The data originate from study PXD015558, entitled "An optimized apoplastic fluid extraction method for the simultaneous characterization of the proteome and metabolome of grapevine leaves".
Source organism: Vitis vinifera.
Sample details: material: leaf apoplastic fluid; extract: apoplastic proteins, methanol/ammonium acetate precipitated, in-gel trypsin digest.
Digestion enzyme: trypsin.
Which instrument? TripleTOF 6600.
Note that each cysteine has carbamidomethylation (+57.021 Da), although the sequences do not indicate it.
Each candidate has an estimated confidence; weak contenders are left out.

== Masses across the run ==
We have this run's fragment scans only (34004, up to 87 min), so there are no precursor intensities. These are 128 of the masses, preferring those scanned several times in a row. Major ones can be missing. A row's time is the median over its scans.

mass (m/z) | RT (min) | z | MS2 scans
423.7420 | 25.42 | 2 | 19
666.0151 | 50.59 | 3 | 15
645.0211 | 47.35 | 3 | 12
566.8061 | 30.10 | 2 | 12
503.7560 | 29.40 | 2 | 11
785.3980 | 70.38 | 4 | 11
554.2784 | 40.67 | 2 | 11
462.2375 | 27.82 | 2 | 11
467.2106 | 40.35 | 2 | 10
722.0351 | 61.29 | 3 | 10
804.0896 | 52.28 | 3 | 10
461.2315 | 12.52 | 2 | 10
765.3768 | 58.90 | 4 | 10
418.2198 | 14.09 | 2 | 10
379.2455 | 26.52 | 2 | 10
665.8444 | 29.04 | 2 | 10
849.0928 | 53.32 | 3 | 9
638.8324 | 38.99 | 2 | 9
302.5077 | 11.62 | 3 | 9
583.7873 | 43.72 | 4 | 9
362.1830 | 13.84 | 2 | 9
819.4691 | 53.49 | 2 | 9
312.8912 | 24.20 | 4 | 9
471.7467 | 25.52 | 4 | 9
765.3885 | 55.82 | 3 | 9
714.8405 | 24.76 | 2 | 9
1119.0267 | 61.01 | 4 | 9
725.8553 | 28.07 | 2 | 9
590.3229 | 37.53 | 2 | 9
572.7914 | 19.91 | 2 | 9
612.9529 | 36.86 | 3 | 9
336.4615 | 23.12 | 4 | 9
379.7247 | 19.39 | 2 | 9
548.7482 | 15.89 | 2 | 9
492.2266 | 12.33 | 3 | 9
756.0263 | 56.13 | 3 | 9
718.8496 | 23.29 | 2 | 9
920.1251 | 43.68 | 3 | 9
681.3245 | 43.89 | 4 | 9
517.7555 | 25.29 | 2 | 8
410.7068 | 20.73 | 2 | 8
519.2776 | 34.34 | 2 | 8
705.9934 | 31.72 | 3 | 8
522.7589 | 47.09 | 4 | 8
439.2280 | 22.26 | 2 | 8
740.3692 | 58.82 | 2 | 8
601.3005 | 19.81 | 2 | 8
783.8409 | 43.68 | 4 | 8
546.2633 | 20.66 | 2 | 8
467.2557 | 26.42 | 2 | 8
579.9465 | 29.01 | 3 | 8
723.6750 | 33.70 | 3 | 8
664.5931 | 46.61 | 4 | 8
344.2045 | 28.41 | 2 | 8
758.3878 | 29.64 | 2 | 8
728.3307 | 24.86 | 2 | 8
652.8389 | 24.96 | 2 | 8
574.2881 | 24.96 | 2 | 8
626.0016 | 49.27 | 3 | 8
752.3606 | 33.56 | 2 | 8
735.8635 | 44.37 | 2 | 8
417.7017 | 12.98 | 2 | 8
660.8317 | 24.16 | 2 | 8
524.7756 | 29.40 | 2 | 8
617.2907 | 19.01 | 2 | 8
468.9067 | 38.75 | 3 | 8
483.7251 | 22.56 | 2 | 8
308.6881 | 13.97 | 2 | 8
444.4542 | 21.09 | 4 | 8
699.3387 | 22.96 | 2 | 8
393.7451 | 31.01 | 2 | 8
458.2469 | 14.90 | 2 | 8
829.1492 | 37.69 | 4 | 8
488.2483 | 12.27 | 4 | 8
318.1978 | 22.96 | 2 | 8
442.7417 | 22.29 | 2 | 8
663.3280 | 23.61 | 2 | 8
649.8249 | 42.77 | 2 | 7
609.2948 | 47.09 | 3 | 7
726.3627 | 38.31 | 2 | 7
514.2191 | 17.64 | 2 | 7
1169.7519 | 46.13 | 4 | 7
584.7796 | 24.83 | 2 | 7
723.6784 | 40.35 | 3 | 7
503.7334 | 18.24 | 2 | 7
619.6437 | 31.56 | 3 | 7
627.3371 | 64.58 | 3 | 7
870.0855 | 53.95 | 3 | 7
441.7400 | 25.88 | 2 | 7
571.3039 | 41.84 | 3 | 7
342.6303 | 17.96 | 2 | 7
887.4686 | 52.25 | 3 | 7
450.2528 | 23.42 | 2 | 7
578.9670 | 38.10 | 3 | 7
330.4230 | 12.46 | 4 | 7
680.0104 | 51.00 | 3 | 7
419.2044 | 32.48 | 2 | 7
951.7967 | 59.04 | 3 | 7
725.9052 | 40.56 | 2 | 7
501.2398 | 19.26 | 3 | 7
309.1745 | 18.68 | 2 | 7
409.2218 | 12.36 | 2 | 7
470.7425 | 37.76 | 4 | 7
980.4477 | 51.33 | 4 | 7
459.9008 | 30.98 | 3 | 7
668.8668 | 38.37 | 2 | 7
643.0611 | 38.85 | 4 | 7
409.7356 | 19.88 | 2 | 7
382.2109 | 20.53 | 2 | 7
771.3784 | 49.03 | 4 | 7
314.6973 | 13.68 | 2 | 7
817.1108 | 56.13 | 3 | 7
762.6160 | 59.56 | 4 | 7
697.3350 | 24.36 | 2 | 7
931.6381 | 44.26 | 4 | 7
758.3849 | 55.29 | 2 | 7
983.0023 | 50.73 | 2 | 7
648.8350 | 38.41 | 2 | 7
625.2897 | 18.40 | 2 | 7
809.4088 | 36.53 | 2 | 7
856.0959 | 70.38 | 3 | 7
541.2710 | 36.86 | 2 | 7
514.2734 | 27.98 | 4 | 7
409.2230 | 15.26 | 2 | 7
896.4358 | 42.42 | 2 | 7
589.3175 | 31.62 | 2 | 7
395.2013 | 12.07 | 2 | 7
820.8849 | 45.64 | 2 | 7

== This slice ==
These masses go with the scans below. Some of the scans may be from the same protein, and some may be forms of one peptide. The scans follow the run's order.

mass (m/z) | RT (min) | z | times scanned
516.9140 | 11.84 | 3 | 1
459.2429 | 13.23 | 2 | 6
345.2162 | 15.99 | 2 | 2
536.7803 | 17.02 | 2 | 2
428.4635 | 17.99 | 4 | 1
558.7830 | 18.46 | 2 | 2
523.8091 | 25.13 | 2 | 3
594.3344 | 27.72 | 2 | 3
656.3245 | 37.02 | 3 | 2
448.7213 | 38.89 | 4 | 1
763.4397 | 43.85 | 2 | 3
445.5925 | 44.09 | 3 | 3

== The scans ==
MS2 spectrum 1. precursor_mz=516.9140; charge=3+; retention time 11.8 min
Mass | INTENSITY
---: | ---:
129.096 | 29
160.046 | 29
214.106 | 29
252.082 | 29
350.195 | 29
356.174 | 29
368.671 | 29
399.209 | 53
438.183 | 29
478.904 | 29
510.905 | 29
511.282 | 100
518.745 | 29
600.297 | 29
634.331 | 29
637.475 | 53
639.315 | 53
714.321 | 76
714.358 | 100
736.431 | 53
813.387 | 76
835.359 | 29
What each peak is: 399.209 is y3 | 600.297 is y5 | 714.321 is y6 | 813.387 is y7 | 478.904 is y13+++ | 438.183 is b4 | 368.671 is b7++ | 518.745 is b10++ | 510.905 is parent-H2O+++
Proposed peptide: NADHQAVVNSNHSR
Posterior probability: 90%
Source protein: Naringenin,2-oxoglutarate 3-dioxygenase (F3H, P41090)

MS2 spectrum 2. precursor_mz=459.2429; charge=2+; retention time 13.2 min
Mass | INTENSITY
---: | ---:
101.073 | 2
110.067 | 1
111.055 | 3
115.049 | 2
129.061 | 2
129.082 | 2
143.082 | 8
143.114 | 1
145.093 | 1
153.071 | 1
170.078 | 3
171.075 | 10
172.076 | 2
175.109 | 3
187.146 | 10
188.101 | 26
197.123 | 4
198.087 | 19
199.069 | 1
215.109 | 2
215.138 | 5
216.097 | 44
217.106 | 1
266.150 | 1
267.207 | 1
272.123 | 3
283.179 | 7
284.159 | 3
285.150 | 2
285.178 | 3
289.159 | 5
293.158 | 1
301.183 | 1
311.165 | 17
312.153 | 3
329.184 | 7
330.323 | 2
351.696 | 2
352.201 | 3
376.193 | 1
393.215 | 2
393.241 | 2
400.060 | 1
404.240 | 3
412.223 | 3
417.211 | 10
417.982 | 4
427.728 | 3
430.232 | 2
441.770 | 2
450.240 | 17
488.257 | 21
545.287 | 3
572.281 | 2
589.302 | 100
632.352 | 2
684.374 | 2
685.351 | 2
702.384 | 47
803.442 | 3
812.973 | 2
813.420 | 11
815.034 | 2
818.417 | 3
What each peak is: 289.159 is y2 | 417.211 is y3 | 488.257 is y4 | 589.302 is y5 | 702.384 is y6 | 351.696 is y6++ | 803.442 is y7 | 216.097 is b2 | 329.184 is b3 | 430.232 is b4 | 572.281 is y5-NH3 | 684.374 is y6-H2O | 685.351 is y6-NH3 | 393.215 is y7-H2O++ | 198.087 is b2-H2O | 199.069 is b2-NH3 | 311.165 is b3-H2O | 312.153 is b3-NH3 | 412.223 is b4-H2O | 188.101 is a2 | 301.183 is a3 | 450.240 is parent-H2O++ | 187.146 is TI-CO internal | 215.138 is TI internal | 101.073 is imm(Q)
Proposed peptide: NTITAQNR
Posterior probability: 99%
Source protein: Pectinesterase (PME34, A0A438HXA1)

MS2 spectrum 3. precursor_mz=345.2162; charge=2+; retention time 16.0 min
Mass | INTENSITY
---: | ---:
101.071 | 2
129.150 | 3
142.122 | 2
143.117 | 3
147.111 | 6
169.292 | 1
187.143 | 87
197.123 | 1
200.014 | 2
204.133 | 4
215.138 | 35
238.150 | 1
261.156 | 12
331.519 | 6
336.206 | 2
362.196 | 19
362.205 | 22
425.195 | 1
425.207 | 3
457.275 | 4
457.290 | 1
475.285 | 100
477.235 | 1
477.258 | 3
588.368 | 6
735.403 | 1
What each peak is: 147.111 is y1 | 204.133 is y2 | 261.156 is y3 | 362.205 is y4 | 475.285 is y5 | 238.150 is y5++ | 588.368 is y6 | 215.138 is b2 | 457.275 is y5-H2O | 197.123 is b2-H2O | 187.143 is a2 | 336.206 is parent-H2O++
Proposed peptide: TIITGGK
Posterior probability: 95%
Source protein: Pectinesterase (PME34, A0A438HXA1)

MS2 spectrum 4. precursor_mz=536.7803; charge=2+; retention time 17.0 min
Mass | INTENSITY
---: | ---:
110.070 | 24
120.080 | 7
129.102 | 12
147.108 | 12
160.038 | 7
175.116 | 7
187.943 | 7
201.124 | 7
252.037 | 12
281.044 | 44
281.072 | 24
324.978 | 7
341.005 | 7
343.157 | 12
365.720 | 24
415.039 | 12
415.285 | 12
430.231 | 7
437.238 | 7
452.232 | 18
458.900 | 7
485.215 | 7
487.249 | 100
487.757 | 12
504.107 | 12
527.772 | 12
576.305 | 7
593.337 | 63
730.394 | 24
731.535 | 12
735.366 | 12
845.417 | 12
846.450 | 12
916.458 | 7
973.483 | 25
What each peak is: 175.116 is y1 | 437.238 is y3 | 593.337 is y5 | 730.394 is y6 | 845.417 is y7 | 916.458 is y8 | 973.483 is y9 | 487.249 is y9++ | 343.157 is b4 | 735.366 is b8 | 576.305 is y5-NH3 | 129.102 is a2 | 527.772 is parent-H2O++ | 110.070 is imm(H) | 487.757 is y9++ iso1
Proposed peptide: VGADHGVVYR
Posterior probability: 99%
Source protein: Pectinesterase (PME34, A0A438HXA1)

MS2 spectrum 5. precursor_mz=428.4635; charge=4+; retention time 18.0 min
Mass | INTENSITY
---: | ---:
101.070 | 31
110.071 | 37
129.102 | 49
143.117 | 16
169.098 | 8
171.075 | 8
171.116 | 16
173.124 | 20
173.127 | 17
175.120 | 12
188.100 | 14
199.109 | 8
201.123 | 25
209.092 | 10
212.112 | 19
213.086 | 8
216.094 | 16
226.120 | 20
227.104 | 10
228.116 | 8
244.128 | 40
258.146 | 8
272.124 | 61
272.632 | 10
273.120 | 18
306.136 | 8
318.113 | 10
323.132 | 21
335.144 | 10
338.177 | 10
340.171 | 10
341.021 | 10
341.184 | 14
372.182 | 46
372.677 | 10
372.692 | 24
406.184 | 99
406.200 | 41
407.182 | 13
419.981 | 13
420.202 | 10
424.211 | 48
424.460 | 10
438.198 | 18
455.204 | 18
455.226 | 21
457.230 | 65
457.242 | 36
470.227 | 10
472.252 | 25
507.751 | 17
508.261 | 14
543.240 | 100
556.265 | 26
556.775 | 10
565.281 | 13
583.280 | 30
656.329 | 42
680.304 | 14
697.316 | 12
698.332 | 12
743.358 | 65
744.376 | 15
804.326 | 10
What each peak is: 175.120 is y1 | 335.144 is y2 | 406.184 is y3 | 543.240 is y4 | 272.124 is y4++ | 656.329 is y5 | 743.358 is y6 | 372.182 is y6++ | 457.242 is y8++ | 507.751 is y9++ | 244.128 is b2 | 341.184 is b3 | 455.226 is b4 | 228.116 is b4++ | 583.280 is b5 | 697.316 is b6 | 318.113 is y2-NH3 | 420.202 is y7-NH3++ | 556.265 is y10-NH3++ | 226.120 is b2-H2O | 227.104 is b2-NH3 | 438.198 is b4-NH3 | 565.281 is b5-H2O | 680.304 is b6-NH3 | 340.171 is b6-H2O++ | 424.211 is parent-NH3++++ | 143.117 is GI-CO internal | 171.116 is GI internal | 173.127 is IS-CO internal | 188.100 is NT-CO internal | 201.123 is IS internal | 213.086 is DP internal | 216.094 is NT internal | 258.146 is GIS internal | 273.120 is NTG internal | 338.177 is SIH internal | 101.070 is imm(Q) | 110.071 is imm(H) | 407.182 is y3 iso1 | 424.460 is parent-NH3++++ iso1 | 508.261 is y9++ iso1 | 556.775 is y10-NH3++ iso1
Proposed peptide: KDPNQNTGISIHACR
Posterior probability: 99%
Source protein: Pectinesterase (PME34, A0A438HXA1)

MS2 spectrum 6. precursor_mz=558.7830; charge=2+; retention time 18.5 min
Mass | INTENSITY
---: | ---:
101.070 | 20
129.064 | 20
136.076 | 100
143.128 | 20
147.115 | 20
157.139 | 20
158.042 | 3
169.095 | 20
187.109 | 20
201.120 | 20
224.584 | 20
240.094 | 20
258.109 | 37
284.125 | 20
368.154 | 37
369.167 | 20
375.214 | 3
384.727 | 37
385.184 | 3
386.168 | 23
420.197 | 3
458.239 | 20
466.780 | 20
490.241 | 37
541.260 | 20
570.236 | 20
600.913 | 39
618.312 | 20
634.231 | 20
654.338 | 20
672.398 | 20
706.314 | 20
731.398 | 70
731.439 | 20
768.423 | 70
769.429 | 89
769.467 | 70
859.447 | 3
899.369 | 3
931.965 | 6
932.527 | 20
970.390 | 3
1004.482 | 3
What each peak is: 147.115 is y1 | 375.214 is y3 | 490.241 is y4 | 618.312 is y5 | 731.398 is y6 | 859.447 is y7 | 258.109 is b2 | 386.168 is b3 | 240.094 is b2-H2O | 368.154 is b3-H2O | 101.070 is imm(Q)
Proposed peptide: EQQLQDVEK
Posterior probability: 95%
Source protein: Naringenin,2-oxoglutarate 3-dioxygenase (F3H, P41090)

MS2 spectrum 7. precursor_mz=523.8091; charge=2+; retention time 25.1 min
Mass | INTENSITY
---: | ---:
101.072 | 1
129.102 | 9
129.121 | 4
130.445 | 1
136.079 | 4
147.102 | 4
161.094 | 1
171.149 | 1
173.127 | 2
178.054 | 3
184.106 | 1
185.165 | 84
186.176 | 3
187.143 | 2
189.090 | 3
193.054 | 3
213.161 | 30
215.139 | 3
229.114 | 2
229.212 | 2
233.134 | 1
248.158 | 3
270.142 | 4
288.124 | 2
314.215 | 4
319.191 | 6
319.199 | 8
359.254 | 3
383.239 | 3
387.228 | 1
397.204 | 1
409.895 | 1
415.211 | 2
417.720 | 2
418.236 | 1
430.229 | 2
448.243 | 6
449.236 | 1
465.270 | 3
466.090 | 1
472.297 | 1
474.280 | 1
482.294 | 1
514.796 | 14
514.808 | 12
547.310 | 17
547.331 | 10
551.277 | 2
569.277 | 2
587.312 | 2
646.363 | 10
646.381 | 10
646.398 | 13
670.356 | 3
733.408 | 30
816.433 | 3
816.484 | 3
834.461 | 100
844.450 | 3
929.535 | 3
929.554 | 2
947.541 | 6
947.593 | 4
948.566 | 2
What each peak is: 248.158 is y2 | 319.199 is y3 | 448.243 is y4 | 547.310 is y5 | 646.381 is y6 | 733.408 is y7 | 834.461 is y8 | 947.541 is y9 | 474.280 is y9++ | 213.161 is b2 | 314.215 is b3 | 129.102 is y1-H2O | 430.229 is y4-H2O | 816.433 is y8-H2O | 929.535 is y9-H2O | 465.270 is y9-H2O++ | 383.239 is b4-H2O | 482.294 is b5-H2O | 185.165 is a2 | 514.808 is parent-H2O++ | 161.094 is TS-CO internal | 187.143 is IT-CO internal | 189.090 is TS internal | 215.139 is IT internal | 387.228 is TSVV internal
Proposed peptide: VITSVVEATK
Posterior probability: 99%
Source protein: Pectinesterase (PME34, A0A438HXA1)

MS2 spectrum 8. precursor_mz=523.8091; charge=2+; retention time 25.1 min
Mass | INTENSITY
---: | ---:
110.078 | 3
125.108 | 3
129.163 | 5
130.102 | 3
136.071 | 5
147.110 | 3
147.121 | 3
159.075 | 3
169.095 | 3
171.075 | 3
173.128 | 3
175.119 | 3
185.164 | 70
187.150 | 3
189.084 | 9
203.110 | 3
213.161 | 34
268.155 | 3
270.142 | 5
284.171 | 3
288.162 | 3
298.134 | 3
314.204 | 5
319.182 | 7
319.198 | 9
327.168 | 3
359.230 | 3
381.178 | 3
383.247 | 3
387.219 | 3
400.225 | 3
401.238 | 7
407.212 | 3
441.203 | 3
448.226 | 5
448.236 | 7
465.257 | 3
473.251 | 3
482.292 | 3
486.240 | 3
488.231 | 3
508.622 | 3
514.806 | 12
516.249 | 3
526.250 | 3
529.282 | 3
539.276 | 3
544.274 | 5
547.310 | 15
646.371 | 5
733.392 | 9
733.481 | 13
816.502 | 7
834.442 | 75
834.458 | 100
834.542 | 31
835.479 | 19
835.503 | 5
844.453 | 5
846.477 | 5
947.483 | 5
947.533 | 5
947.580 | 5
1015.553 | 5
Same precursor as scan 7 and at about the same time. The peaks in common include that scan's b2, y3, y4, y5, y6, y7, y8 and y9.
What each peak is: 147.110 is y1 | 319.198 is y3 | 448.236 is y4 | 547.310 is y5 | 646.371 is y6 | 733.392 is y7 | 834.458 is y8 | 947.533 is y9 | 213.161 is b2 | 314.204 is b3 | 401.238 is b4 | 529.282 is y5-H2O | 465.257 is y9-H2O++ | 482.292 is b5-H2O | 185.164 is a2 | 514.806 is parent-H2O++ | 171.075 is TS-H2O internal | 189.084 is TS internal | 387.219 is TSVV internal
Proposed peptide: VITSVVEATK
Posterior probability: 99%
Source protein: Pectinesterase (PME34, A0A438HXA1)

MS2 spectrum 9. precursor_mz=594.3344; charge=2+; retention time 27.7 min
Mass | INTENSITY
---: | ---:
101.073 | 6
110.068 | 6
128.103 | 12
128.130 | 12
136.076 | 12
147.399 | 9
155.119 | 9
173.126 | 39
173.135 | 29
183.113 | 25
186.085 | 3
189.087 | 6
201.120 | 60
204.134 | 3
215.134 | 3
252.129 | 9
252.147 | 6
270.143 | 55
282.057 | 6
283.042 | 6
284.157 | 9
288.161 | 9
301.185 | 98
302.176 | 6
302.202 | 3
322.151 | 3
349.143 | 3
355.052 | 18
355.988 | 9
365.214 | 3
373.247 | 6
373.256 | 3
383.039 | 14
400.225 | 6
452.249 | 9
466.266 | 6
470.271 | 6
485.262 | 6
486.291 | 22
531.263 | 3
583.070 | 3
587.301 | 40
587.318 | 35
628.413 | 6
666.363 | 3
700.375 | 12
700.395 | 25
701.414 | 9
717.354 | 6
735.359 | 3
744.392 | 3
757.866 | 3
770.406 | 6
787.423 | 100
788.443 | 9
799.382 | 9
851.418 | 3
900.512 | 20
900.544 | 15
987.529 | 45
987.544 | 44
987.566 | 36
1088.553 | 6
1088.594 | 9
What each peak is: 204.134 is y2 | 301.185 is y3 | 587.318 is y6 | 700.395 is y7 | 787.423 is y8 | 900.512 is y9 | 987.544 is y10 | 1088.594 is y11 | 201.120 is b2 | 288.161 is b3 | 284.157 is y3-NH3 | 770.406 is y8-NH3 | 485.262 is y10-H2O++ | 183.113 is b2-H2O | 270.143 is b3-H2O | 470.271 is b5-H2O | 173.126 is a2 | 186.085 is GQ internal | 189.087 is TS internal | 302.176 is TSL internal | 101.073 is imm(Q)
Proposed peptide: VTSLSLTGQPGK
Posterior probability: 99%
Source protein: Leucine-rich repeat-containing N-terminal plant-type domain-containing protein (VIT_18s0089g00010, F6GW31)

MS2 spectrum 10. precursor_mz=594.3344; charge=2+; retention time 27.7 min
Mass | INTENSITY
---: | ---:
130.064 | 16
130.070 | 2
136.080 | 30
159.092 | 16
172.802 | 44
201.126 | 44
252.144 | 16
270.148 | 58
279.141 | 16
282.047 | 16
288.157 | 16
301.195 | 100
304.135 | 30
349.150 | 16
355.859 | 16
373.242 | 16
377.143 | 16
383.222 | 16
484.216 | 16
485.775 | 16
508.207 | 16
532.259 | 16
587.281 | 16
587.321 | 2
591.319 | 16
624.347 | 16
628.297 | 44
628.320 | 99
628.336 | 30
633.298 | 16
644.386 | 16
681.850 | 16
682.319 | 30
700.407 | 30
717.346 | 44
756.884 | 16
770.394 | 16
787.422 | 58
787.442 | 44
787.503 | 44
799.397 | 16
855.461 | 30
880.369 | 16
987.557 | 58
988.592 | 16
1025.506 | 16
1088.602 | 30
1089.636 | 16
Same precursor as scan 9 and at about the same time. The peaks in common include scan 9's b2, b3, y6, y7, y10 and y11.
What each peak is: 301.195 is y3 | 587.321 is y6 | 700.407 is y7 | 787.442 is y8 | 987.557 is y10 | 1088.602 is y11 | 201.126 is b2 | 288.157 is b3 | 485.775 is y10-NH3++ | 270.148 is b3-H2O
Proposed peptide: VTSLSLTGQPGK
Posterior probability: 99%
Source protein: Leucine-rich repeat-containing N-terminal plant-type domain-containing protein (VIT_18s0089g00010, F6GW31)

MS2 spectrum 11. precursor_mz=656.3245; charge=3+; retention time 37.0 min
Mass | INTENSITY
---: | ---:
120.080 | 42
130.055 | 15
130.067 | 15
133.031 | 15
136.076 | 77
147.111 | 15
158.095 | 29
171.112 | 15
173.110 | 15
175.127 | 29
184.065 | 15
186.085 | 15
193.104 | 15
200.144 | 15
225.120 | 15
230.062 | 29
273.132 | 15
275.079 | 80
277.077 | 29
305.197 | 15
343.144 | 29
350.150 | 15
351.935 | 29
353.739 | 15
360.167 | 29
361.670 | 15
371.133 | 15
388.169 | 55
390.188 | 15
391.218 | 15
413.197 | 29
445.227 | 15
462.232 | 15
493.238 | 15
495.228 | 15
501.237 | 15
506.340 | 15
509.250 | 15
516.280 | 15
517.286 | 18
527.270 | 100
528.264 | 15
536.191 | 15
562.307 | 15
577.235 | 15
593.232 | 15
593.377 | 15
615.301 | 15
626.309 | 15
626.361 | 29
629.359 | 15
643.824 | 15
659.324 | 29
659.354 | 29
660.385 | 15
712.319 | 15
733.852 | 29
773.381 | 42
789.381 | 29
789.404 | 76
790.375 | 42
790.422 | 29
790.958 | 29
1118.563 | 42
What each peak is: 527.270 is y4 | 626.361 is y5 | 789.404 is y6 | 1118.563 is y9 | 733.852 is y12++ | 790.375 is y13++ | 275.079 is b2 | 388.169 is b3 | 501.237 is b4 | 789.381 is b13++ | 158.095 is y1-NH3 | 509.250 is y4-H2O | 615.301 is y10-NH3++ | 371.133 is b3-NH3 | 360.167 is a3 | 171.112 is IG internal | 462.232 is IGYQ internal | 493.238 is DTLY internal | 136.076 is imm(Y) | 528.264 is y4 iso1
Proposed peptide: CNIIGYQDTLYVHSQR
Posterior probability: 99%
Source protein: Pectinesterase (PME34, A0A438HXA1)

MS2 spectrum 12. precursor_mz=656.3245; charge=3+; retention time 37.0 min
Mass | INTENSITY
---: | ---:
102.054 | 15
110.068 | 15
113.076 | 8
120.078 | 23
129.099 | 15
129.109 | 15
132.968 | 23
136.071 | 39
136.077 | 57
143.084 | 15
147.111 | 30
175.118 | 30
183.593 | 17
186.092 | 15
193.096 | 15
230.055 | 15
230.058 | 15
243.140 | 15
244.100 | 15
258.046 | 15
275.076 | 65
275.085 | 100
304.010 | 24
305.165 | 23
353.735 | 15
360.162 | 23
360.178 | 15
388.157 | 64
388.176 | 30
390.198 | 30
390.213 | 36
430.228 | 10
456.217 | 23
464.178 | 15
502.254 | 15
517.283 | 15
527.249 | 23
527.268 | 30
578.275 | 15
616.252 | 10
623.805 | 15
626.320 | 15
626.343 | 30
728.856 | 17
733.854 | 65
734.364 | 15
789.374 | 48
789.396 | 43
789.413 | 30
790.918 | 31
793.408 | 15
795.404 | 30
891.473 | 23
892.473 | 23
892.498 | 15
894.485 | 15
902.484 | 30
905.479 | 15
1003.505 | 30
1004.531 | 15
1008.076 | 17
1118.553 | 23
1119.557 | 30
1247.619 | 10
Same precursor as scan 11 and at about the same time. Recurring here: scan 11's b2, b13++, y4, y6, y9 and y12++.
What each peak is: 175.118 is y1 | 390.213 is y3 | 527.268 is y4 | 626.343 is y5 | 789.396 is y6 | 902.484 is y7 | 1003.505 is y8 | 502.254 is y8++ | 1118.553 is y9 | 623.805 is y10++ | 733.854 is y12++ | 275.085 is b2 | 388.157 is b3 | 789.374 is b13++ | 305.165 is y5-NH3++ | 258.046 is b2-NH3 | 360.162 is a3 | 464.178 is GYQD internal | 136.077 is imm(Y) | 734.364 is y12++ iso1 | 1119.557 is y9 iso1
Proposed peptide: CNIIGYQDTLYVHSQR
Posterior probability: 99%
Source protein: Pectinesterase (PME34, A0A438HXA1)

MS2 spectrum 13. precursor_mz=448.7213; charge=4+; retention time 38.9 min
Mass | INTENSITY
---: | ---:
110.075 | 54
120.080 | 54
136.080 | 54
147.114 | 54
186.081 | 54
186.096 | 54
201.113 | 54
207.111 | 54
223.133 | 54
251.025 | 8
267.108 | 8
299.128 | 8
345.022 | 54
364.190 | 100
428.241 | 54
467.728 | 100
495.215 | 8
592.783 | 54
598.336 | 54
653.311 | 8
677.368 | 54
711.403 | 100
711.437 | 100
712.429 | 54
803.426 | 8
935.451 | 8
What each peak is: 147.114 is y1 | 803.426 is y7 | 467.728 is y8++ | 592.783 is y10++ | 364.190 is b3
Proposed peptide: TVYMLSYMGDHIHPK
Posterior probability: 80%
Runners-up: other - 20%
Source protein: Pectinesterase (PME34, A0A438HXA1), if the peptide is right

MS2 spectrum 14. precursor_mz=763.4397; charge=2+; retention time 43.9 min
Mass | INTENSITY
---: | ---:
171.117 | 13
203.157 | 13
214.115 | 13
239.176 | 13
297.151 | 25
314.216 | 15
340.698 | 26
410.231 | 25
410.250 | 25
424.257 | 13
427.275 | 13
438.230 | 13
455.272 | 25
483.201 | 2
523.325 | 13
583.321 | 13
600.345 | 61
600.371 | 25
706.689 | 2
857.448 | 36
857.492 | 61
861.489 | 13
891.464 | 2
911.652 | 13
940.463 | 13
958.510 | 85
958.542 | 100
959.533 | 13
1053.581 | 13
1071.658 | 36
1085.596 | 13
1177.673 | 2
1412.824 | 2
What each peak is: 600.345 is y6 | 857.492 is y9 | 958.542 is y10 | 1071.658 is y11 | 1412.824 is y15 | 171.117 is b2 | 455.272 is b5 | 583.321 is y6-NH3 | 1053.581 is y11-H2O | 438.230 is b5-NH3 | 427.275 is a5 | 959.533 is y10 iso1
Proposed peptide: LGGNLLTGTVPAGISR
Posterior probability: 90%
Source protein: Leucine-rich repeat-containing N-terminal plant-type domain-containing protein (VIT_18s0089g00010, F6GW31)

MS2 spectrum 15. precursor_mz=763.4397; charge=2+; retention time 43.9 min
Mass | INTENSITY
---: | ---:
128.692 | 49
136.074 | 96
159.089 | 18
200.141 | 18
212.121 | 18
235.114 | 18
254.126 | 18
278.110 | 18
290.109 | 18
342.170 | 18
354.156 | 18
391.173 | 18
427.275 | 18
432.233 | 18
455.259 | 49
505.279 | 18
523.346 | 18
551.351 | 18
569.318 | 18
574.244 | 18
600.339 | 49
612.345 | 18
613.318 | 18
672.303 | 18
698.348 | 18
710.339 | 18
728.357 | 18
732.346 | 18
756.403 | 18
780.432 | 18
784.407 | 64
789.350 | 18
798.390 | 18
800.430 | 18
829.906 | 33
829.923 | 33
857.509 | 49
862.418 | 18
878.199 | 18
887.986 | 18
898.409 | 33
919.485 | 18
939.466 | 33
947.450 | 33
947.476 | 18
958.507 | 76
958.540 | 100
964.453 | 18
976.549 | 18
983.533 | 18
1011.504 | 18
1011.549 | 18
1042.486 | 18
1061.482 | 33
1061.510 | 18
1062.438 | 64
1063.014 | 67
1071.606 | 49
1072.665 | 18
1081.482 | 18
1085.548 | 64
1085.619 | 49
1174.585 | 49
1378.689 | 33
Same precursor as scan 14 and at about the same time. Shared peaks include that scan's y6, y9 and y10.
What each peak is: 600.339 is y6 | 800.430 is y8 | 857.509 is y9 | 958.540 is y10 | 1071.606 is y11 | 342.170 is b4 | 455.259 is b5 | 200.141 is a3
Proposed peptide: LGGNLLTGTVPAGISR
Posterior probability: 90%
Source protein: Leucine-rich repeat-containing N-terminal plant-type domain-containing protein (VIT_18s0089g00010, F6GW31)

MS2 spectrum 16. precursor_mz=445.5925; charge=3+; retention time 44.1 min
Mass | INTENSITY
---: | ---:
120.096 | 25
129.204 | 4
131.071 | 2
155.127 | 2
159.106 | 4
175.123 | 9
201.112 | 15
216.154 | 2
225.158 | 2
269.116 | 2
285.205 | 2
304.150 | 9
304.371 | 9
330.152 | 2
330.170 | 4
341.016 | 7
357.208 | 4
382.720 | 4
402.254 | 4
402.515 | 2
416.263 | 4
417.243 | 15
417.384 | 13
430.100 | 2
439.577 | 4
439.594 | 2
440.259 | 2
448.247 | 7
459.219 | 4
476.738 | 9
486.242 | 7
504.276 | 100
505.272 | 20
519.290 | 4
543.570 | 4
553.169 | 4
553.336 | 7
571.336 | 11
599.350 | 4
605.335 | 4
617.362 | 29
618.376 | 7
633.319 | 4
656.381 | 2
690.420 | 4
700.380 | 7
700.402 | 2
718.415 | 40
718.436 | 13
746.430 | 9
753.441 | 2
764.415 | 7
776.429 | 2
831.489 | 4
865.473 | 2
What each peak is: 175.123 is y1 | 304.150 is y2 | 417.243 is y3 | 504.276 is y4 | 617.362 is y5 | 764.415 is y6 | 382.720 is y6++ | 865.473 is y7 | 357.208 is b3 | 571.336 is b5 | 718.415 is b6 | 831.489 is b7 | 416.263 is b7++ | 599.350 is y5-H2O | 746.430 is y6-H2O | 225.158 is b2-NH3 | 553.336 is b5-H2O | 700.402 is b6-H2O | 690.420 is a6 | 439.594 is parent-H2O+++ | 505.272 is y4 iso1 | 618.376 is y5 iso1
Proposed peptide: LKDLTFLSLER
Posterior probability: 99%
Source protein: Leucine-rich repeat-containing N-terminal plant-type domain-containing protein (VIT_18s0089g00010, F6GW31)

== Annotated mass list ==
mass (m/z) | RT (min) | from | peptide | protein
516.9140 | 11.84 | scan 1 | NADHQAVVNSNHSR | F3H
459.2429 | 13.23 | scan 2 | NTITAQNR | PME34
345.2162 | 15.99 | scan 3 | TIITGGK | PME34
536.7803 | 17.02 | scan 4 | VGADHGVVYR | PME34
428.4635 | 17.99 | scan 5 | KDPNQNTGISIHACR | PME34
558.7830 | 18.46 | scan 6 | EQQLQDVEK | F3H
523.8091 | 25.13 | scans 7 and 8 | VITSVVEATK | PME34
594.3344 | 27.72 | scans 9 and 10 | VTSLSLTGQPGK | Leucine-rich repeat-containing N-terminal plant-type domain-containing protein (F6GW31)
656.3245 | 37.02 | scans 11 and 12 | CNIIGYQDTLYVHSQR | PME34
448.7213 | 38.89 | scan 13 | TVYMLSYMGDHIHPK (uncertain) | PME34, if the peptide is right
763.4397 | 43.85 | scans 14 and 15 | LGGNLLTGTVPAGISR | Leucine-rich repeat-containing N-terminal plant-type domain-containing protein (F6GW31)
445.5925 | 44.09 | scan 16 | LKDLTFLSLER | Leucine-rich repeat-containing N-terminal plant-type domain-containing protein (F6GW31)

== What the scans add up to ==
- Scans 1 and 6: 2 peptides of Naringenin,2-oxoglutarate 3-dioxygenase (F3H, P41090). These scans cover residues 273-286 and 343-351 of its 364 residues.
- Scans 2, 3, 4, 5, 7, 8, 11 and 12: 6 peptides of Pectinesterase (PME34, A0A438HXA1). These scans cover residues 345-351, 395-420, 459-481 and 562-571 of its 603 residues. Scan 13 may belong here too.
- Scans 9, 10, 14, 15 and 16: 3 peptides of Leucine-rich repeat-containing N-terminal plant-type domain-containing protein (VIT_18s0089g00010, F6GW31). These scans cover residues 549-560 and 657-683 of its 955 residues.